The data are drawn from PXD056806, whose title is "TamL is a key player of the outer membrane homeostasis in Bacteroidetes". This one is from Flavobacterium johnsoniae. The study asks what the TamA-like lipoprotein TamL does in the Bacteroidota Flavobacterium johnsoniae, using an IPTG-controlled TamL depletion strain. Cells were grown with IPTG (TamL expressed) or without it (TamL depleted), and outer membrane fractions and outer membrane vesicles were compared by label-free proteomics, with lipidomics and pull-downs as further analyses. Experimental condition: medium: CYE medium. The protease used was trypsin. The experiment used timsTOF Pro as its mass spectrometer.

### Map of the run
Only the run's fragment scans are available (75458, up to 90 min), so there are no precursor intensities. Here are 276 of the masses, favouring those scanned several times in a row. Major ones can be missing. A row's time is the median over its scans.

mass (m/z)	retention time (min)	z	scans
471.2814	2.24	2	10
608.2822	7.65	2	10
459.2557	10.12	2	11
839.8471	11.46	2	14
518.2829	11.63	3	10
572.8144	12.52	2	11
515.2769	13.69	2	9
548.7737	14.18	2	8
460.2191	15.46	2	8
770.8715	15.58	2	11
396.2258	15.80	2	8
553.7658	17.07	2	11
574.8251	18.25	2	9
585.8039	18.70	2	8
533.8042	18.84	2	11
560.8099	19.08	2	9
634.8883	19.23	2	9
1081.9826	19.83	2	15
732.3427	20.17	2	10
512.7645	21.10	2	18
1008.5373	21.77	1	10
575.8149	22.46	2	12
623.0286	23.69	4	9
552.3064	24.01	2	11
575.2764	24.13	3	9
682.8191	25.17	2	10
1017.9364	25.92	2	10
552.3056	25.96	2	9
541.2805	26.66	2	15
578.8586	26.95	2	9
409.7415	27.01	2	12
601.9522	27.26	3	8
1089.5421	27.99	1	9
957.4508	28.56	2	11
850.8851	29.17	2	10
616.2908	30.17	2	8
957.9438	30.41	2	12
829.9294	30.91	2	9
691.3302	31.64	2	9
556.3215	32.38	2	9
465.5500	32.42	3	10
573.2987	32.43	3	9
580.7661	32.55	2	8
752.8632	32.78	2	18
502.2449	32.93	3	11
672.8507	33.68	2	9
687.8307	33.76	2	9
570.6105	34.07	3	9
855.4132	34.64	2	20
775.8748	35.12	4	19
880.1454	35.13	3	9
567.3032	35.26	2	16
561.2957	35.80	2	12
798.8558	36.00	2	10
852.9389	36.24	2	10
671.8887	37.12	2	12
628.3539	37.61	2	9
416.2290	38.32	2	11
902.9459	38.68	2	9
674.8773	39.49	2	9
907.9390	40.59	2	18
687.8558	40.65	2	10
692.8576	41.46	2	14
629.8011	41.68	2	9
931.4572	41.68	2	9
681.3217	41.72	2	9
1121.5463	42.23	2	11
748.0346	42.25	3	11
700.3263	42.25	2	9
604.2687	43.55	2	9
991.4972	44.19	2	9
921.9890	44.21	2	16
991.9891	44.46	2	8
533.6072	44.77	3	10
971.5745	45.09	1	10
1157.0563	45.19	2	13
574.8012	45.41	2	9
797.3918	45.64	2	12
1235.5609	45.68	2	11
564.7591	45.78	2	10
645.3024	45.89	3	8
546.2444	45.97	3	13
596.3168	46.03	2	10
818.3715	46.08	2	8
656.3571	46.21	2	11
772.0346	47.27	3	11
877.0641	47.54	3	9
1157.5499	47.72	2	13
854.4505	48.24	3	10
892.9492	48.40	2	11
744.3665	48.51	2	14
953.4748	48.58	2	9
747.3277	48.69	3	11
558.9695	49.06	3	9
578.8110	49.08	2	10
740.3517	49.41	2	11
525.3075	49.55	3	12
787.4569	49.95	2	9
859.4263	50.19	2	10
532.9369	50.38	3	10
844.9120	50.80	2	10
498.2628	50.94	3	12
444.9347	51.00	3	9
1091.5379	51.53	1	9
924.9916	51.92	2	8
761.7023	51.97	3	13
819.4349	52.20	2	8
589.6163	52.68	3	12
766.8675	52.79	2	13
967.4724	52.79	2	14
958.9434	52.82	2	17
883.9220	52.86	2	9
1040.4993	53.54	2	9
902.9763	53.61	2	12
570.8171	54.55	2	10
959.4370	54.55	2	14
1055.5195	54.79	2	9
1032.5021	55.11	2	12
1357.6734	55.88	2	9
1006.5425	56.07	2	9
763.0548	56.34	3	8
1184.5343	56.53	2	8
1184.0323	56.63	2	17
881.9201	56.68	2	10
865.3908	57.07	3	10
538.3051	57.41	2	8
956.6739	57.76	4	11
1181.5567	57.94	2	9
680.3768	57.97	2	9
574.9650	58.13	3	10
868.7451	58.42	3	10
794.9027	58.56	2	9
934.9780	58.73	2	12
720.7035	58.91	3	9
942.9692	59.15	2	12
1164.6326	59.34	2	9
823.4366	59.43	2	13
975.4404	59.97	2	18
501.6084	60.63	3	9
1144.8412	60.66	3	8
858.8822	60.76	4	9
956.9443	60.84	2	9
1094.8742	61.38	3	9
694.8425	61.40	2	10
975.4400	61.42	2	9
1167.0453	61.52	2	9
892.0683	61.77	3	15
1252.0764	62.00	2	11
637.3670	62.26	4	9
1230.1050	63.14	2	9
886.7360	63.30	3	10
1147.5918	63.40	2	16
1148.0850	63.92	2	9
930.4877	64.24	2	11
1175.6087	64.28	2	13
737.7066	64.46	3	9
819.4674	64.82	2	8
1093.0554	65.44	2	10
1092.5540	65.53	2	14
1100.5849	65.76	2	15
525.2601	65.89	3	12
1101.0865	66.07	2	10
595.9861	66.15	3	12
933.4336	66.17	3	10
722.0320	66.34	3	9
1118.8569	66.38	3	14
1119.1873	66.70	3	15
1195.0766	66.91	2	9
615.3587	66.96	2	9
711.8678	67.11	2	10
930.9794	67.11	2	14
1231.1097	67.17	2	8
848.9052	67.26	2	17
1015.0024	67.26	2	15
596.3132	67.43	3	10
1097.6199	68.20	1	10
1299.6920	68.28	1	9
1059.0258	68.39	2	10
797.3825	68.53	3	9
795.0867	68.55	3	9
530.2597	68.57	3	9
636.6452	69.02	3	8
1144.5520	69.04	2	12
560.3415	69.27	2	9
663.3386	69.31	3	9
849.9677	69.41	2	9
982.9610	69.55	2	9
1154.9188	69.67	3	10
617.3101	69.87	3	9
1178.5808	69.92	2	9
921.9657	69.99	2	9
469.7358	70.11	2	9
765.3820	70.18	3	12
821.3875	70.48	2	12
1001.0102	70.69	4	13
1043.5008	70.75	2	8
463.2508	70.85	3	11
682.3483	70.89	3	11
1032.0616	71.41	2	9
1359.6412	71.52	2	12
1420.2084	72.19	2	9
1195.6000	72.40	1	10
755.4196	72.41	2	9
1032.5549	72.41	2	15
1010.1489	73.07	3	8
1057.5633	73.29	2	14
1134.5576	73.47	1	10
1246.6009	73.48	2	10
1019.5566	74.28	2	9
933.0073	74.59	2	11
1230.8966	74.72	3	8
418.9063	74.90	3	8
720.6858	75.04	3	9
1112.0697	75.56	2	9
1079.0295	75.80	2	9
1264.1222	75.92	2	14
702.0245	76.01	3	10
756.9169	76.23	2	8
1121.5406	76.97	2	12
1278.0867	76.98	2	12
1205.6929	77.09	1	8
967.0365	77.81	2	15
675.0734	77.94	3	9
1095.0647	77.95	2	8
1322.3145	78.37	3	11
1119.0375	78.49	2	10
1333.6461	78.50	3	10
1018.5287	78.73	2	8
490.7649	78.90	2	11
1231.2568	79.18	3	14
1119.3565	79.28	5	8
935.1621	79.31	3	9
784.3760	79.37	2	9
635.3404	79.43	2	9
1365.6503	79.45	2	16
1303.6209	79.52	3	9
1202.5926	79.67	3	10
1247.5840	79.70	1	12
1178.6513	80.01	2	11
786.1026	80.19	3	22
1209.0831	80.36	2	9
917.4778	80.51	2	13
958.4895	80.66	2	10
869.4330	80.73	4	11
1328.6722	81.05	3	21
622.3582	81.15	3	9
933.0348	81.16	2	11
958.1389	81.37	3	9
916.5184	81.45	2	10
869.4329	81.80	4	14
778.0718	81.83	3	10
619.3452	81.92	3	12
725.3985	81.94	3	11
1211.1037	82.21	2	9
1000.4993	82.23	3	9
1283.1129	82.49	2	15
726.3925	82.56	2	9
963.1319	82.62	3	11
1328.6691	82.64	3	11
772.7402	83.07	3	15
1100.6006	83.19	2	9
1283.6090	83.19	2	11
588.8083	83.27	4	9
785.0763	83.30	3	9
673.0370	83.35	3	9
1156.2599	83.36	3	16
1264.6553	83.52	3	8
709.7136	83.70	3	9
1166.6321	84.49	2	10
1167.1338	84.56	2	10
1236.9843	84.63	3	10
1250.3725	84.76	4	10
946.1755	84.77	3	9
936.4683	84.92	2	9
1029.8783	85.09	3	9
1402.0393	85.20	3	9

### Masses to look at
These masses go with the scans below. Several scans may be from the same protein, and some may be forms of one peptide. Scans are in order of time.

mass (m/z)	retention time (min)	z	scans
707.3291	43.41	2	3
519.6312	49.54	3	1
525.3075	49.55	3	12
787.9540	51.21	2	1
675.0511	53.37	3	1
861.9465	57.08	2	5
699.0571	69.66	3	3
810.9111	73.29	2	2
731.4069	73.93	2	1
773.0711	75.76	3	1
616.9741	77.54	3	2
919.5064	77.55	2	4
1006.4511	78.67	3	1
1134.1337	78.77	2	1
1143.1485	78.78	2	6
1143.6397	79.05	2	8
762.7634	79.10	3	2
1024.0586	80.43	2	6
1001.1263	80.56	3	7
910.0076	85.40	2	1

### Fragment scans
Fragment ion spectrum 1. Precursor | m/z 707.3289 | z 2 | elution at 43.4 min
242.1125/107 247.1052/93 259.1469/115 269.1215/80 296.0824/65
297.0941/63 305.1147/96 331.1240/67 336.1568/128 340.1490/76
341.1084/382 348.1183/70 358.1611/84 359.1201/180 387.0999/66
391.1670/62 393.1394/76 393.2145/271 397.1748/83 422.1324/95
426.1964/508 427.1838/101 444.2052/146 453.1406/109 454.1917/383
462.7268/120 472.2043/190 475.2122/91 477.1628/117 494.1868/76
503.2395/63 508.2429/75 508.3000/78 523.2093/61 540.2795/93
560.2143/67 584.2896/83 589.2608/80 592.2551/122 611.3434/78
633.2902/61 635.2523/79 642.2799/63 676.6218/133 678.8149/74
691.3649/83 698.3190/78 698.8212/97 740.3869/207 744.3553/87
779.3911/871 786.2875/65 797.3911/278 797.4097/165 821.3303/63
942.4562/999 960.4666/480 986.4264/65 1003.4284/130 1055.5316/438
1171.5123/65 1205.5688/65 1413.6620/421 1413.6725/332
Rank 1: unknown

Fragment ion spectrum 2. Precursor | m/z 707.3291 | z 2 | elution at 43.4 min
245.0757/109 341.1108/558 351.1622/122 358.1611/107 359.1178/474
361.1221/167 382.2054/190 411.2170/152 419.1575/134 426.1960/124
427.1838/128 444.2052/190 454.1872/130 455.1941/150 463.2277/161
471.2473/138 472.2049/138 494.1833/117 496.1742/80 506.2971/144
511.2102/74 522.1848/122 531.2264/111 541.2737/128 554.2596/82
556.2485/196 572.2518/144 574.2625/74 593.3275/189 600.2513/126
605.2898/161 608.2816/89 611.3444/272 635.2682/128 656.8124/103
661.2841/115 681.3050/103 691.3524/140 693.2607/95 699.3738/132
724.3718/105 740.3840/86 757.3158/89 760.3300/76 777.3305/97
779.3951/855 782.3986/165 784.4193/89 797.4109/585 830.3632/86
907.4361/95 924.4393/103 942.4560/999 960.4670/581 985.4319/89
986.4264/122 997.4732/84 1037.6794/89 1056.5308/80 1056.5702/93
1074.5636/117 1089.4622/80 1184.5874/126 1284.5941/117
Rank 1: GGDEIYGE[Dehydrated]SIYTK (outside chance); or GGDEIYGESIYT[Dehydrated]K (outside chance); or GGDEIYGES[Dehydrated]IYTK (outside chance)
Source protein: TonB-dependent receptor, plug (Fjoh_0928, A5FLE9), if the peptide is right
Ions assigned for the first candidate: 942.4560: y8, 779.3951: y7, 341.1108: b4-H2O, 359.1178: b4, 611.3444: y5, 593.3275: y5-H2O, 506.2971: y4-H2O, 472.2049: b5, 419.1575: int(YGE[Dehydrated]S), 454.1872: b5-H2O, 635.2682: b6, 1184.5874: y10, 245.0757: int(DE), 358.1611: int(DEI), 924.4393: y8-H2O, 985.4319: b10-H2O

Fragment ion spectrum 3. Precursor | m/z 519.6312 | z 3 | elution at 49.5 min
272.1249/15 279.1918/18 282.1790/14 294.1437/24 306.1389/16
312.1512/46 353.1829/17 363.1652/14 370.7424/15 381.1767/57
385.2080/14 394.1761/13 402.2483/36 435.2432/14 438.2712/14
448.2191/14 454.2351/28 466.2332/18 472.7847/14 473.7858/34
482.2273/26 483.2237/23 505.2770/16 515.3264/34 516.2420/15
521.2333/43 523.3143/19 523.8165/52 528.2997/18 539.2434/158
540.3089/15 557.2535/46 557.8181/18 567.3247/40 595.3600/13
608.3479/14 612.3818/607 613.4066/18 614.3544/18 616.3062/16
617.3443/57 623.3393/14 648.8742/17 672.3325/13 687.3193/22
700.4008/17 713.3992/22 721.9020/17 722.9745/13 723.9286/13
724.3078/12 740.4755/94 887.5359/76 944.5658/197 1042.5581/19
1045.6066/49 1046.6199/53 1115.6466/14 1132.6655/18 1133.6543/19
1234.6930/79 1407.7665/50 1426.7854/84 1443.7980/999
Rank 1: IQ[Ammonia-loss]VTSTGFKPIVQR (favoured)
Source protein: TonB-dependent receptor, plug (Fjoh_0928, A5FLE9), if the peptide is right
Ions assigned: 1443.7980: y13, 612.3818: y5, 944.5658: y8, 740.4755: y6, 1426.7854: y13-NH3, 887.5359: y7, 617.3443: y11 2+, 1045.6066: y9, 402.2483: y3, 515.3264: y4, 713.3992: y13-H2O 2+, 1042.5581: b10, 523.3143: y9 2+, 557.8181: y10-H2O 2+, 1132.6655: y10, 370.7424: y6 2+, 472.7847: y8 2+, 438.2712: int(PIVQ), 608.3479: y11-H2O 2+, 595.3600: y5-NH3

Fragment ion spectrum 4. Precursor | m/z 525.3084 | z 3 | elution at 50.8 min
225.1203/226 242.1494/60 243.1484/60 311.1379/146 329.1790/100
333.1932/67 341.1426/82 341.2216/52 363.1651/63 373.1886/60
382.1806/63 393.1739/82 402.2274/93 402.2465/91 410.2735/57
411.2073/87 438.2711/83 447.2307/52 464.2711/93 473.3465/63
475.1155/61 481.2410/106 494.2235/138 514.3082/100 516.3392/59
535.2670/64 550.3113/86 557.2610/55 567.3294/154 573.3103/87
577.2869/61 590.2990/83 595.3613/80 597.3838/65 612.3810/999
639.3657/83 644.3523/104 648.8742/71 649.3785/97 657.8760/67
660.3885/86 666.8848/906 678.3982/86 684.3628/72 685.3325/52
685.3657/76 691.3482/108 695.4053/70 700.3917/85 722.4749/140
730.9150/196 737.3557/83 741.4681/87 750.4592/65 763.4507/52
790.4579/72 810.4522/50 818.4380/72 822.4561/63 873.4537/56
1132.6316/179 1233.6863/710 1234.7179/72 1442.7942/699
Rank 1: IQVTSTGFKPIVQR (secure)
Source protein: TonB-dependent receptor, plug (Fjoh_0928, A5FLE9)
Ions assigned: 612.3810: y5, 666.8848: y12 2+, 1233.6863: y11, 1442.7942: y13-H2O, 225.1203: b2-NH3, 730.9150: y13 2+, 1132.6316: y10, 329.1790: int(QVT), 514.3082: y9-H2O 2+, 464.2711: y8-NH3 2+, 402.2465: y3, 700.3917: b13 2+, 438.2711: int(PIVQ), 393.1739: int(STGF), 595.3613: y5-NH3, 333.1932: int(GFK), 657.8760: y12-H2O 2+, 242.1494: b2, 341.2216: b3

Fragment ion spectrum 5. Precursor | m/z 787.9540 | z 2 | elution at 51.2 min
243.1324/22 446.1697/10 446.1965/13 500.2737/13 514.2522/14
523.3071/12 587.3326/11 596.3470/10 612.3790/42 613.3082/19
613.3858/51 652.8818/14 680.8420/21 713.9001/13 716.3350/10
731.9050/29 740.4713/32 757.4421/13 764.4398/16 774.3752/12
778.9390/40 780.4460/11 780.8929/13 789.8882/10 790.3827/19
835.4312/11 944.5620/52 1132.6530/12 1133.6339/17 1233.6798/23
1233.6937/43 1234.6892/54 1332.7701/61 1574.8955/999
Relative to scan 4, this peptide measures about 0.99 Da heavier. Shared peaks include that scan's y5, y10 and y11. Shifted by that mass: that scan's b2 to 243.1324.
Rank 1: IQ[Deamidated]VTSTGFKPIVQR (probable); or IQVTSTGFKPIVQR at M+1 (outside chance)
Source protein: TonB-dependent receptor, plug (Fjoh_0928, A5FLE9)
Ions assigned for the first candidate: 1332.7701: y12, 1234.6892: y11 iso1, 944.5620: y8, 1233.6937: y11, 612.3790: y5, 778.9390: precursor-H2O 2+, 740.4713: y6, 243.1324: b2, 613.3082: b6-H2O, 1132.6530: y10, 523.3071: y9 2+, 587.3326: b11 2+, 835.4312: b8

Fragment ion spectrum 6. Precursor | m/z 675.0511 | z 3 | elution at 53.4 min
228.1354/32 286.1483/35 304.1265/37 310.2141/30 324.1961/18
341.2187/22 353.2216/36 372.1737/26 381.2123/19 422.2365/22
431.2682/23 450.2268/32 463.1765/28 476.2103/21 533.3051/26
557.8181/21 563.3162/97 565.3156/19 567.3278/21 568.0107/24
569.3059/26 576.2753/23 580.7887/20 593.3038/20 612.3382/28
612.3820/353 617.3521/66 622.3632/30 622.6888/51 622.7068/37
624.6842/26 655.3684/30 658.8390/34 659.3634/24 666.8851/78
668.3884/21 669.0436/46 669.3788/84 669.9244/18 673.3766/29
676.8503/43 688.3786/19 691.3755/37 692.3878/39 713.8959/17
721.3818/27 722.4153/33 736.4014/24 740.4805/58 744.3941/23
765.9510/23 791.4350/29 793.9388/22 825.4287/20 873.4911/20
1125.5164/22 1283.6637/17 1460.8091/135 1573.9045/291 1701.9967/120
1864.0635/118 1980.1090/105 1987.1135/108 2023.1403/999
Against scan 4, this peptide measures about 449.23 Da heavier. Recurring here: scan 4's y5 and y12 2+. Shifted by that mass: that scan's b2 to 691.3755 (b6 here).
Rank 1: GTYKIQVTSTGFKPIVQR (probable)
Source protein: TonB-dependent receptor, plug (Fjoh_0928, A5FLE9)
Ions assigned: 2023.1403: precursor, 612.3820: y5, 1573.9045: y14, 1460.8091: y13, 1701.9967: y15, 563.3162: b5, 669.3788: precursor-NH3 3+, 666.8851: y12 2+, 617.3521: y11 2+, 740.4805: y6, 669.0436: precursor-H2O 3+, 691.3755: b6, 304.1265: b3-H2O, 286.1483: y2-NH3, 622.3632: y16 3+, 310.2141: int(PIV), 533.3051: int(YKIQ), 341.2187: int(IQV), 557.8181: y10-H2O 2+, 873.4911: b8-H2O, 1283.6637: b12

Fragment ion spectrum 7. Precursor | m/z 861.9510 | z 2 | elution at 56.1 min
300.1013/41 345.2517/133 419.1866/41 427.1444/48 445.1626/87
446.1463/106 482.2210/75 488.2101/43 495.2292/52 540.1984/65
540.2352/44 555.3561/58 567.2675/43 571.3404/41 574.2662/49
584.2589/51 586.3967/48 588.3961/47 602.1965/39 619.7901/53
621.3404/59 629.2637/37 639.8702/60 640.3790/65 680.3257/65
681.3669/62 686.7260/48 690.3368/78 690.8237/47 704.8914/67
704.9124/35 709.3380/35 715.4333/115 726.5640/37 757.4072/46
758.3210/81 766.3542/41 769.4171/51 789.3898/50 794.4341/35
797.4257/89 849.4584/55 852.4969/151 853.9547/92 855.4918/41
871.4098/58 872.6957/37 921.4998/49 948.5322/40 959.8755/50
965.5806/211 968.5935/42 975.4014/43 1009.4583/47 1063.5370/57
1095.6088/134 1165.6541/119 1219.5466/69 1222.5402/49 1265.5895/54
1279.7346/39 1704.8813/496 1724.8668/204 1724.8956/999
Rank 1: EGEELAELHEQIVVK (secure)
Source protein: Probable transaldolase (tal, A0A1M5ICD8)
Ions assigned: 965.5806: y8, 852.4969: y7, 345.2517: y3, 1165.6541: y10, 715.4333: y6, 797.4257: y14 2+, 445.1626: b4, 758.3210: b7, 639.8702: y11 2+, 871.4098: b8, 1265.5895: b11, 427.1444: b4-H2O, 586.3967: y5, 540.2352: b5-H2O

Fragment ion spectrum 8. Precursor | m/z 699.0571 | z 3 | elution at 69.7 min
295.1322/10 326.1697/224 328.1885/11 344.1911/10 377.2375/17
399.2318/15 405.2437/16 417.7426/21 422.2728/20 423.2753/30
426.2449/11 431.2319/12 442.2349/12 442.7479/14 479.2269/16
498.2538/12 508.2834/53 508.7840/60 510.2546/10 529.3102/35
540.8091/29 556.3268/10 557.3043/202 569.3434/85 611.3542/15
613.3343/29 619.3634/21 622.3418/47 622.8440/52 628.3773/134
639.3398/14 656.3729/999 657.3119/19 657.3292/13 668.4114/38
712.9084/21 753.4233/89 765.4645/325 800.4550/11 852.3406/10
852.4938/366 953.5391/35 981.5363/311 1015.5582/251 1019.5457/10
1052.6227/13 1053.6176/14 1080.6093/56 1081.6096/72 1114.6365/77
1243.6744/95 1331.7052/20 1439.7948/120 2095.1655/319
Rank 1: RLESAVPVEVYSPVFFKK (secure)
Source protein: TonB-dependent receptor, plug (Fjoh_0928, A5FLE9)
Ions assigned: 656.3729: b6, 852.4938: b8, 765.4645: y6, 2095.1655: precursor, 981.5363: b9, 1015.5582: y8, 326.1697: int(PVE), 557.3043: b5, 628.3773: a6, 1439.7948: y12, 1243.6744: b11, 753.4233: b7, 569.3434: y4, 1114.6365: y9, 1081.6096: b10 iso1, 508.7840: y8 2+ iso1, 1080.6093: b10, 508.2834: y8 2+, 622.8440: b11 2+ iso1, 622.3418: b11 2+, 668.4114: y5, 953.5391: a9, 529.3102: a5, 540.8091: b10 2+, 613.3343: b11-H2O 2+, 417.7426: b8-H2O 2+, 619.3634: int(PVFFK), 422.2728: y3, 405.2437: y3-NH3, 399.2318: b3, 639.3398: b6-NH3, 657.3292: b12-NH3 2+, 431.2319: int(SPVF), 328.1885: int(VEV)

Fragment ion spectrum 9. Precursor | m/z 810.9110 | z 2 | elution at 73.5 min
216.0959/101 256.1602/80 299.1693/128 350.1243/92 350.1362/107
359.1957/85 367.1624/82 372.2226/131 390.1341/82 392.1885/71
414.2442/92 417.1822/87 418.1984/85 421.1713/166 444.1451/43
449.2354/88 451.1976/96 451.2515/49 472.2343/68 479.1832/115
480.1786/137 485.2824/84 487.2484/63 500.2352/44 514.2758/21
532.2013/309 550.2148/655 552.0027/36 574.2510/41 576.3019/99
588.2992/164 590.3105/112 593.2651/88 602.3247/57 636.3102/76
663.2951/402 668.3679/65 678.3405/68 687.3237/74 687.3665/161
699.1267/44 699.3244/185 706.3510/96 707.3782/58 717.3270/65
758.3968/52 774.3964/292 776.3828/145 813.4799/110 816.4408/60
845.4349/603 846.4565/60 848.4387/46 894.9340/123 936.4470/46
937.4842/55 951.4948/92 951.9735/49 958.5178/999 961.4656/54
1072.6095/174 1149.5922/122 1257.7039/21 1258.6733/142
Rank 1: AEYDAILASVTDAT[Dehydrated]AK (favoured)
Source protein: Substrate import-associated zinc metallohydrolase lipoprotein (SAMN05444388_11093, A0A1M5SS23), if the peptide is right
Ions assigned: 958.5178: y10, 550.2148: b5, 845.4349: y9, 663.2951: b6, 532.2013: b5-H2O, 774.3964: y8, 588.2992: y6, 687.3665: y7, 776.3828: b7, 372.2226: y4, 479.1832: b4, 350.1362: int(YDA), 487.2484: y5

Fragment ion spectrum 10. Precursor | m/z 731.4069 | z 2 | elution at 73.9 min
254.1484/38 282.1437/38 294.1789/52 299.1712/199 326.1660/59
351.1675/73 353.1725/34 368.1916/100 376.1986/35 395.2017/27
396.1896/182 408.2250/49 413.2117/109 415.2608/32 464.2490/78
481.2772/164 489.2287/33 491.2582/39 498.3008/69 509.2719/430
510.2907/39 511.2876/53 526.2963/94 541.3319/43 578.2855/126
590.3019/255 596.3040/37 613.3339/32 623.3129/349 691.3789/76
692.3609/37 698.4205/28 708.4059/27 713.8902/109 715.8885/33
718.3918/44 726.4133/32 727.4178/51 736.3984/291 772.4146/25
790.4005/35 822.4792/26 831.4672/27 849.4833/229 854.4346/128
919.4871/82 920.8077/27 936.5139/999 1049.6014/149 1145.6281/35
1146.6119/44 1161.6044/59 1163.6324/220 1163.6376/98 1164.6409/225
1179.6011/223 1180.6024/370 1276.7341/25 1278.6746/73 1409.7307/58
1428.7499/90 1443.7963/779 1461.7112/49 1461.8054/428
Rank 1: QGINISLLNTNFK (secure)
Source protein: TonB-dependent receptor, plug (Fjoh_0928, A5FLE9)
Ions assigned: 936.5139: y8, 509.2719: y4, 1461.8054: precursor, 623.3129: y5, 736.3984: y6, 849.4833: y7, 299.1712: b3, 396.1896: b4-NH3, 1049.6014: y9, 413.2117: b4, 1163.6376: y10, 526.2963: b5, 919.4871: y8-NH3, 498.3008: a5, 294.1789: y2, 408.2250: y3, 1146.6119: y10-NH3, 718.3918: y6-H2O, 491.2582: y4-H2O, 282.1437: b3-NH3, 596.3040: b6-NH3, 1145.6281: y10-H2O, 613.3339: b6, 726.4133: b7, 698.4205: a7, 831.4672: y7-H2O, 395.2017: b4-H2O, 708.4059: b7-H2O, 822.4792: b8-NH3, 1276.7341: y11

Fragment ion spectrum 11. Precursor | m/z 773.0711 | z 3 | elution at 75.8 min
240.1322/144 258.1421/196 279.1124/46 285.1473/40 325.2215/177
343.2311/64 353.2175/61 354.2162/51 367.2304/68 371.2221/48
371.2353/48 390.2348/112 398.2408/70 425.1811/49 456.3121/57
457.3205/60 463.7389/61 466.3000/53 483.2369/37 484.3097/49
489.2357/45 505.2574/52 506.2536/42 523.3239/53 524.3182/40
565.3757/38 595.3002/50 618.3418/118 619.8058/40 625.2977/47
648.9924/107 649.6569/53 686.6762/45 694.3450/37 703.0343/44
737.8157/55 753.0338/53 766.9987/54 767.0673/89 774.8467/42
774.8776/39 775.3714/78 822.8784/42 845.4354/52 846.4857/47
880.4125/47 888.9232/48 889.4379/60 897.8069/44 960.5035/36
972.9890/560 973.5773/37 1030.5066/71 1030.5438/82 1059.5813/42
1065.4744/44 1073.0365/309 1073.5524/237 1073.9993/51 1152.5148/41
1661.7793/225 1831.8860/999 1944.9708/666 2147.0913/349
Rank 1: ATSLIGINYFNYDQVIDKDK (probable)
Source protein: a variant or close relative of TonB-dependent receptor, plug (Fjoh_0928, A5FLE9)
Ions assigned: 1831.8860: y15, 1944.9708: y16, 972.9890: y16 2+, 1661.7793: y13, 618.3418: y5, 390.2348: y3, 398.2408: int(IGIN), 505.2574: y4, 425.1811: int(NYF), 822.8784: y13-NH3 2+, 960.5035: y8

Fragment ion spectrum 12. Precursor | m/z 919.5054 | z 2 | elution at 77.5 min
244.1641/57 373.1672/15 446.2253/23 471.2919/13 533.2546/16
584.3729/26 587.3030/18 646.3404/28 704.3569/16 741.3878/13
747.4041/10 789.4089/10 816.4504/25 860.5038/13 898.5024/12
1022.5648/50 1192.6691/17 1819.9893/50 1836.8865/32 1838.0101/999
Rank 1: TKTDSLGIYQFLNIPK (secure)
Source protein: TonB-dependent receptor, plug (Fjoh_0928, A5FLE9)
Ions assigned: 1838.0101: precursor, 244.1641: y2, 1022.5648: y8, 646.3404: b6, 584.3729: y5, 816.4504: b8, 446.2253: b4, 1192.6691: y10, 533.2546: b5, 471.2919: y4, 741.3878: b13 2+, 789.4089: b14-NH3 2+

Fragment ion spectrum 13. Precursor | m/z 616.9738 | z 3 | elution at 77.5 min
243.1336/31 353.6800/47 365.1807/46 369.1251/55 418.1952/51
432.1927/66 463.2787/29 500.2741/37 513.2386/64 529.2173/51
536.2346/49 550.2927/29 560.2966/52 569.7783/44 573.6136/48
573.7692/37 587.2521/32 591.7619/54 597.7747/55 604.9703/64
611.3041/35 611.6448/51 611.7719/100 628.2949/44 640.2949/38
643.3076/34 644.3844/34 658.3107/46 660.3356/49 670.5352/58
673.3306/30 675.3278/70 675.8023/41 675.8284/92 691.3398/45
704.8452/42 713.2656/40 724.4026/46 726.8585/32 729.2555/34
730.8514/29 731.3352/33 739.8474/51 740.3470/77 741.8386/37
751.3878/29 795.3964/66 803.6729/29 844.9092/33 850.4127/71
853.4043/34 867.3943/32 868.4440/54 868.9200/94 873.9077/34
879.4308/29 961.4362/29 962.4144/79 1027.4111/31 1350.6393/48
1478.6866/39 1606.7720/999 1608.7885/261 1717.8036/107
Rank 1: unassigned

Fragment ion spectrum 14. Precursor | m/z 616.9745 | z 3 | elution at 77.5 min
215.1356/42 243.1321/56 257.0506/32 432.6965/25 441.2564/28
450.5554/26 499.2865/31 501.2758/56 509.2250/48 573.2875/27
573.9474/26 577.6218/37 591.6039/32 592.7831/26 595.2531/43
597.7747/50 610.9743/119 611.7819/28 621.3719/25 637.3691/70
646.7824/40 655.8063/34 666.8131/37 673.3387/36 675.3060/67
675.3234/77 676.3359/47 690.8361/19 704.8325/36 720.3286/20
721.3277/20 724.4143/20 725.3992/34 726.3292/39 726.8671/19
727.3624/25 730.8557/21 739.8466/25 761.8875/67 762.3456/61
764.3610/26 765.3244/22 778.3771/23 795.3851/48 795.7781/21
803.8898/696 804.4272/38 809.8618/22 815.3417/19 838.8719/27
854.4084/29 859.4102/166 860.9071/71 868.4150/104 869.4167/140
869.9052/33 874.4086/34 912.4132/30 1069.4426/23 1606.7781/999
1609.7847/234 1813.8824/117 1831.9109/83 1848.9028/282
Rank 1: unidentified

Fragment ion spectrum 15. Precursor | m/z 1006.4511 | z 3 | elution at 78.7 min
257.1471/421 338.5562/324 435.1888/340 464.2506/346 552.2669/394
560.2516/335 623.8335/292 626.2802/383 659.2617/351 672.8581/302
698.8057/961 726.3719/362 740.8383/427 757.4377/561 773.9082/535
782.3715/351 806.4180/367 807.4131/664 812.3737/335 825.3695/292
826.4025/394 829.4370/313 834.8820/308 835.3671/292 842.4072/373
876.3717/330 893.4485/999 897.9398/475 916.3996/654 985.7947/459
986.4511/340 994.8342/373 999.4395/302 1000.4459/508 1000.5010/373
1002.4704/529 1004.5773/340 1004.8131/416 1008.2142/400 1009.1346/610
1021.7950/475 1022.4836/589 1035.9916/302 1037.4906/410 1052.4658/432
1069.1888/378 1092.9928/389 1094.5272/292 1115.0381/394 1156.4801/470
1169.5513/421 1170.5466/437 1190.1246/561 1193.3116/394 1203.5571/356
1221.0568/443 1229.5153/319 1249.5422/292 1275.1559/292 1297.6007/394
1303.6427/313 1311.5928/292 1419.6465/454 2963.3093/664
Rank 1: NPTNAPAFSADYFTTSYFESNLDLGM[Oxidation]K (probable)
Source protein: TonB-dependent receptor, plug (Fjoh_0928, A5FLE9)
Ions assigned: 893.4485: y8, 1022.4836: y9, 1000.4459: precursor-H2O 3+, 1419.6465: y12, 1170.5466: y10 iso1, 1169.5513: y10, 806.4180: y7, 464.2506: y4, 829.4370: y8-CH4SO, 1249.5422: b12

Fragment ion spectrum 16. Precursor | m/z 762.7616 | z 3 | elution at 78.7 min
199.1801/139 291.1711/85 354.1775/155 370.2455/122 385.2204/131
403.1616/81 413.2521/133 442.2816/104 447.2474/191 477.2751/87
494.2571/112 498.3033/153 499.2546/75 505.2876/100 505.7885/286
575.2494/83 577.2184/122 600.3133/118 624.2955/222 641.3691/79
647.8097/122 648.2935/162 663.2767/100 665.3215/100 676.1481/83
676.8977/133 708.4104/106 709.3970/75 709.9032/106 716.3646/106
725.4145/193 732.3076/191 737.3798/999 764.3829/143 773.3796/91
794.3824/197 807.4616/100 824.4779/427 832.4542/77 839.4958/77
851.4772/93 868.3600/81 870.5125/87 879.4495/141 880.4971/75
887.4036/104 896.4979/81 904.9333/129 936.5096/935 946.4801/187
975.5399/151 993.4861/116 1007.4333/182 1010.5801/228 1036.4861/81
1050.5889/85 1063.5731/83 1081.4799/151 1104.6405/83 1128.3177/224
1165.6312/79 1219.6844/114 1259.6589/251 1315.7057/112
Rank 1: no peptide assigned

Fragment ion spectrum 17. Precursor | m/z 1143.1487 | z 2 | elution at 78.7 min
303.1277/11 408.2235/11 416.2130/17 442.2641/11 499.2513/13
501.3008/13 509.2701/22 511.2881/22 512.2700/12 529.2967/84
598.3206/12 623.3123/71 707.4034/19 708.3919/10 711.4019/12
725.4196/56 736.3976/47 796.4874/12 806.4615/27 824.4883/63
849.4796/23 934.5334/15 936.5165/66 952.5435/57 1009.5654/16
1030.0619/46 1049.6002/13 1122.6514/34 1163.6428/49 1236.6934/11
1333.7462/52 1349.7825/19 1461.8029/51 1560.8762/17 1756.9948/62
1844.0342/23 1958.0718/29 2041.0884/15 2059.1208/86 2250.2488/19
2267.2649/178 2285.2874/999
Relative to scan 10, the neutral mass is about 823.48 Da heavier. Shared peaks include that scan's y3, y4, y5, y6, y7, y8, y9 and y10. Moved by the same mass: scan 10's b3 to 1122.6514 (b11 here), b4 to 1236.6934 (b12 here), b5 to 1349.7825 (b13 here).
Rank 1: IITNSPVVQGINISLLNTNFK (secure)
Source protein: TonB-dependent receptor, plug (Fjoh_0928, A5FLE9)
Ions assigned: 2285.2874: precursor, 2059.1208: y19, 529.2967: b5, 623.3123: y5, 936.5165: y8, 824.4883: b8, 1756.9948: y16, 952.5435: b9, 725.4196: b7, 1333.7462: y12, 1461.8029: y13, 1163.6428: y10, 736.3976: y6, 1030.0619: y19 2+, 1122.6514: b11, 1958.0718: y18, 849.4796: y7, 1844.0342: y17, 511.2881: b5-H2O, 509.2701: y4, 1349.7825: b13, 707.4034: b7-H2O, 1560.8762: y14, 416.2130: int(ITNS), 1009.5654: b10, 2041.0884: y19-H2O, 934.5334: b9-H2O, 501.3008: a5, 1049.6002: y9, 796.4874: a8, 512.2700: b5-NH3, 303.1277: int(TNS), 408.2235: y3, 1236.6934: b12, 442.2641: b4, 708.3919: b7-NH3

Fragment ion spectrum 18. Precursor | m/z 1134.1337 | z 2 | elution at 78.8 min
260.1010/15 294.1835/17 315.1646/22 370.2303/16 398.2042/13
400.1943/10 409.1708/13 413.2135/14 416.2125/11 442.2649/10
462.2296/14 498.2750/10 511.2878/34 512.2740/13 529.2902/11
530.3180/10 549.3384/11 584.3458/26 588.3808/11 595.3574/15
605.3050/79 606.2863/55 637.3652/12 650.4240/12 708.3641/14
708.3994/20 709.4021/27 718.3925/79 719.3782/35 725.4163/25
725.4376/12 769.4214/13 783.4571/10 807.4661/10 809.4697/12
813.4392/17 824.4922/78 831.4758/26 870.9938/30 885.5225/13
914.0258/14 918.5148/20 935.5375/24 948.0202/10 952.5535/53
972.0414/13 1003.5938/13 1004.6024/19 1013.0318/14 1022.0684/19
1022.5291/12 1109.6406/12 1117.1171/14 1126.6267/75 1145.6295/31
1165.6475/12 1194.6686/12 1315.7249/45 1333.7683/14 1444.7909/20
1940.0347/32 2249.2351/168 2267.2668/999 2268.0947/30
Against scan 17, this peptide measures about 18.03 Da lighter. Shared peaks include scan 17's b4, b5, b7, b8 and b9. Moved by the same mass: that scan's y10 to 1145.6295, y12 to 1315.7249, y18 to 1940.0347.
Rank 1: IITNSPVVQGINISLLNT[Dehydrated]NFK (probable)
Source protein: TonB-dependent receptor, plug (Fjoh_0928, A5FLE9)
Ions assigned: 2267.2668: precursor, 605.3050: y5, 718.3925: y6, 824.4922: b8, 952.5535: b9, 1315.7249: y12, 511.2878: b5-H2O, 1940.0347: y18, 1145.6295: y10, 831.4758: y7, 725.4163: b7, 935.5375: b9-NH3, 315.1646: int(NIS), 708.3994: b7-NH3, 918.5148: y8, 294.1835: y2, 413.2135: int(QGIN), 398.2042: int(NSPV), 512.2740: b5-NH3, 416.2125: int(ITNS), 529.2902: b5, 442.2649: b4, 807.4661: b8-NH3

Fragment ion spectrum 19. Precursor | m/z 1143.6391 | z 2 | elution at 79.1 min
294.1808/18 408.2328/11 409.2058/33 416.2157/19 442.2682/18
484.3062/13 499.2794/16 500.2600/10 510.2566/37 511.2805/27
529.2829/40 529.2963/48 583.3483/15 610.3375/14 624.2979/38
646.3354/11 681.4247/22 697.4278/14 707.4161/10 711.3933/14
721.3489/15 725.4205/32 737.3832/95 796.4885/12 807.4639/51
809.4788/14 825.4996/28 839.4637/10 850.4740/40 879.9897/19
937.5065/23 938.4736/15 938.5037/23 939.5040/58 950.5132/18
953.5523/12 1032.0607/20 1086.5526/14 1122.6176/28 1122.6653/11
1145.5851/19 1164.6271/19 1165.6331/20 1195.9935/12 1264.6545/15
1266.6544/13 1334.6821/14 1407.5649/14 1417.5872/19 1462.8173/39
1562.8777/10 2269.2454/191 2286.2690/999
Against scan 17, this peptide measures about 0.98 Da heavier. The peaks in common include scan 17's b4, b5, b7 and b11. Moved by the same mass: scan 17's y3 to 409.2058, y4 to 510.2566, y5 to 624.2979, y6 to 737.3832, y7 to 850.4740.
Rank 1: IITNSPVVQGINISLLNTN[Deamidated]FK (probable)
Source protein: TonB-dependent receptor, plug (Fjoh_0928, A5FLE9)
Ions assigned: 2286.2690: precursor, 737.3832: y6, 807.4639: b8-NH3, 529.2963: b5, 850.4740: y7, 1462.8173: y13, 624.2979: y5, 510.2566: y4, 409.2058: y3, 725.4205: b7, 511.2805: b5-H2O, 938.5037: y8 iso1, 937.5065: y8, 1165.6331: y10 iso1, 1164.6271: y10, 416.2157: int(ITNS), 294.1808: y2, 442.2682: b4, 697.4278: a7, 1122.6653: b11, 707.4161: b7-H2O

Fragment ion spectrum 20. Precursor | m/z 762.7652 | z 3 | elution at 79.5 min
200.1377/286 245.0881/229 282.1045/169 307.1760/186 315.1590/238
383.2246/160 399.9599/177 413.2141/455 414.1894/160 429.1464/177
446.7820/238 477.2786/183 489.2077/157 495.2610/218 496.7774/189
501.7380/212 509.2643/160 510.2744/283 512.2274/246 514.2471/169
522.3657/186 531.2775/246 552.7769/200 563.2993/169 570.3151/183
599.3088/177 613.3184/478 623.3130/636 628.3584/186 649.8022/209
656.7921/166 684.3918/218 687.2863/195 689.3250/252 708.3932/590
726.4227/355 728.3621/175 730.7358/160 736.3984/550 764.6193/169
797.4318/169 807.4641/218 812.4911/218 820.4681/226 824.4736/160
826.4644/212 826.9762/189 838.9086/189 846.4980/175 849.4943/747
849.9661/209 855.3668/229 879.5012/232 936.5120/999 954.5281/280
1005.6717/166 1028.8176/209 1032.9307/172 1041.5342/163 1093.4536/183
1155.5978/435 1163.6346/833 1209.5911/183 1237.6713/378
Rank 1: IITNSPVVQGINISLLNTNFK at M+1 (uncertain); or IITNSPVVQ[Deamidated]GINISLLNTNFK (outside chance); or IITN[Deamidated]SPVVQGINISLLNTNFK (outside chance)
Source protein: TonB-dependent receptor, plug (Fjoh_0928, A5FLE9)
Ions assigned for the first candidate: 936.5120: y8, 1163.6346: y10, 849.4943: y7, 623.3130: y5, 708.3932: b7-NH3, 736.3984: y6, 413.2141: int(QGIN), 807.4641: b8-NH3, 383.2246: int(SPVV), 509.2643: y4, 824.4736: b8

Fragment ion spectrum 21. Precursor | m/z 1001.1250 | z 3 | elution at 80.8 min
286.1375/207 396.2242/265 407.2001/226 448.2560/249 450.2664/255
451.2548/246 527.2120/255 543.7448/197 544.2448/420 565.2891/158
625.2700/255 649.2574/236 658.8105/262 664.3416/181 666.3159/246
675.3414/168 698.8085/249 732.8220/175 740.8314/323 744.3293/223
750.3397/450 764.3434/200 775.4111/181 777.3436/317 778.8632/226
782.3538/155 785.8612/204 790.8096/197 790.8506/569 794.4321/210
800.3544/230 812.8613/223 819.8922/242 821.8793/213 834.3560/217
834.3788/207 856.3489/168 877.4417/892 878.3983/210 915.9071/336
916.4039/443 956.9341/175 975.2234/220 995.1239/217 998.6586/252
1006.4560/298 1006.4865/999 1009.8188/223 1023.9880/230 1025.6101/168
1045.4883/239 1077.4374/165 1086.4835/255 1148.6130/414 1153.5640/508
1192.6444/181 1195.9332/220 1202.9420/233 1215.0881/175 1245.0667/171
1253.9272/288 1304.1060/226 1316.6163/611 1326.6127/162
Rank 1: NPTNAPAFSADYFTTSYFESNLDLGMK (probable)
Source protein: TonB-dependent receptor, plug (Fjoh_0928, A5FLE9)
Ions assigned: 1006.4865: y9, 877.4417: y8, 1316.6163: y11, 1153.5640: y10, 658.8105: y11 2+, 527.2120: int(DYFT), 1086.4835: b11, 448.2560: y4, 666.3159: b7, 744.3293: y13-NH3 2+, 995.1239: precursor-H2O 3+, 286.1375: int(DLG)

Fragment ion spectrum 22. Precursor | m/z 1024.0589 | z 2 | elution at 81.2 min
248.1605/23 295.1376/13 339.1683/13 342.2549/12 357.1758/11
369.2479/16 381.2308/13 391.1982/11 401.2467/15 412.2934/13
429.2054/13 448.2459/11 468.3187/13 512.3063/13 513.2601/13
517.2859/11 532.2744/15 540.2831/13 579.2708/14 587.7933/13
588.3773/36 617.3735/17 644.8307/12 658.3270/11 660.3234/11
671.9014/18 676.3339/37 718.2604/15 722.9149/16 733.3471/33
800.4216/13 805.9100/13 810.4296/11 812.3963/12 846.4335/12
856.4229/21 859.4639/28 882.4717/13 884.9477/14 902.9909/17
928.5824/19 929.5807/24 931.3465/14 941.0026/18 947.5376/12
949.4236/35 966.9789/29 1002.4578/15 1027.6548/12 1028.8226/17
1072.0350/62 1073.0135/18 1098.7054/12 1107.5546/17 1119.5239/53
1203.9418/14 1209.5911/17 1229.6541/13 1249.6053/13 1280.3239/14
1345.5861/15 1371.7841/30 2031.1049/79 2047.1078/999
Rank 1: GPASSLYGSEAVGGLINIITK (probable)
Source protein: TonB-dependent receptor, plug (Fjoh_0928, A5FLE9)
Ions assigned: 2047.1078: precursor, 1119.5239: b12, 676.3339: b7, 588.3773: y5, 949.4236: b10, 733.3471: b8, 1371.7841: y14, 859.4639: y17-NH3 2+, 248.1605: y2, 928.5824: y9, 902.9909: y18-NH3 2+, 1002.4578: b11-H2O, 295.1376: b4-H2O, 513.2601: b6, 1098.7054: y11, 1027.6548: y10, 658.3270: b7-H2O

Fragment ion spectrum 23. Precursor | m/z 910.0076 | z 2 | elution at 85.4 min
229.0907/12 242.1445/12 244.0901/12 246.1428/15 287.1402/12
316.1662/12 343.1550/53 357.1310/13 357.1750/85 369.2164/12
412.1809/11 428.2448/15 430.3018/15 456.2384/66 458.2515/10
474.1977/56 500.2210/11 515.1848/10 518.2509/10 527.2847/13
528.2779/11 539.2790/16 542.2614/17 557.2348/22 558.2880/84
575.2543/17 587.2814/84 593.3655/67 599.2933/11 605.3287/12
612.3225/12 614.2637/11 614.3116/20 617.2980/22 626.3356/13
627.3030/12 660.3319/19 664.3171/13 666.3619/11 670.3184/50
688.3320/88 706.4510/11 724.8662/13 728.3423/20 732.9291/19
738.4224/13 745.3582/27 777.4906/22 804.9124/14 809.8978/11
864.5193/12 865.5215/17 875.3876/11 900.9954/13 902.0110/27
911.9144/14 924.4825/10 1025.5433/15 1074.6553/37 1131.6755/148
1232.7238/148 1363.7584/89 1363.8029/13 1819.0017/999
Rank 1: IGADVMTGPLSAIYGLLK (secure)
Source protein: Probable transaldolase (tal, A0A1M5ICD8)
Ions assigned: 1819.0017: precursor, 1131.6755: y11, 1232.7238: y12, 1363.7584: y13, 688.3320: b7, 357.1750: b4, 587.2814: b6, 593.3655: y5, 456.2384: b5, 670.3184: b7-H2O, 1074.6553: y10, 745.3582: b8, 777.4906: y7, 430.3018: y4, 900.9954: precursor-H2O 2+, 864.5193: y8, 244.0901: int(GAD), 706.4510: y6

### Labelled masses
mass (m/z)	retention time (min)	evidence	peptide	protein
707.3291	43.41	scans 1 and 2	GGDEIYGE[Dehydrated]SIYTK (only a guess)	TonB-dependent receptor, plug (A5FLE9), if the peptide is right
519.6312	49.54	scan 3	IQ[Ammonia-loss]VTSTGFKPIVQR (uncertain)	TonB-dependent receptor, plug (A5FLE9), if the peptide is right
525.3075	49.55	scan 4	IQVTSTGFKPIVQR	TonB-dependent receptor, plug (A5FLE9)
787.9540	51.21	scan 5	IQ[Deamidated]VTSTGFKPIVQR	TonB-dependent receptor, plug (A5FLE9)
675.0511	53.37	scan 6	GTYKIQVTSTGFKPIVQR	TonB-dependent receptor, plug (A5FLE9)
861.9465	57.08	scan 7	EGEELAELHEQIVVK	tal
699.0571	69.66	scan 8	RLESAVPVEVYSPVFFKK	TonB-dependent receptor, plug (A5FLE9)
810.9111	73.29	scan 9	AEYDAILASVTDAT[Dehydrated]AK (uncertain)	Substrate import-associated zinc metallohydrolase lipoprotein (A0A1M5SS23), if the peptide is right
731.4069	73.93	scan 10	QGINISLLNTNFK	TonB-dependent receptor, plug (A5FLE9)
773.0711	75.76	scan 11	ATSLIGINYFNYDQVIDKDK	a variant or close relative of TonB-dependent receptor, plug (A5FLE9)
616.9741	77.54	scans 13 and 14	no label	-
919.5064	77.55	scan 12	TKTDSLGIYQFLNIPK	TonB-dependent receptor, plug (A5FLE9)
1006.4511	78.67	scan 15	NPTNAPAFSADYFTTSYFESNLDLGM[Oxidation]K	TonB-dependent receptor, plug (A5FLE9)
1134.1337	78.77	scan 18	IITNSPVVQGINISLLNT[Dehydrated]NFK	TonB-dependent receptor, plug (A5FLE9)
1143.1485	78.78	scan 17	IITNSPVVQGINISLLNTNFK	TonB-dependent receptor, plug (A5FLE9)
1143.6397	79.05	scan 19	IITNSPVVQGINISLLNTN[Deamidated]FK	TonB-dependent receptor, plug (A5FLE9)
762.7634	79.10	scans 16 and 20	IITNSPVVQGINISLLNTNFK at M+1 (modification uncertain)	TonB-dependent receptor, plug (A5FLE9)
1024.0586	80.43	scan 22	GPASSLYGSEAVGGLINIITK	TonB-dependent receptor, plug (A5FLE9)
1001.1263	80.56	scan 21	NPTNAPAFSADYFTTSYFESNLDLGMK	TonB-dependent receptor, plug (A5FLE9)
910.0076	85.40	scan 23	IGADVMTGPLSAIYGLLK	tal

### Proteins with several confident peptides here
- Scans 4, 5, 6, 8, 10, 11, 12, 15, 17, 18, 19, 20, 21 and 22: 9 peptides of TonB-dependent receptor, plug (Fjoh_0928, A5FLE9) or of its close relatives. Scans 2 and 3 may belong here too.
- Scans 7 and 23: 2 peptides of Probable transaldolase (tal, A0A1M5ICD8). These scans cover residues 73-87 and 181-198 of its 218 residues.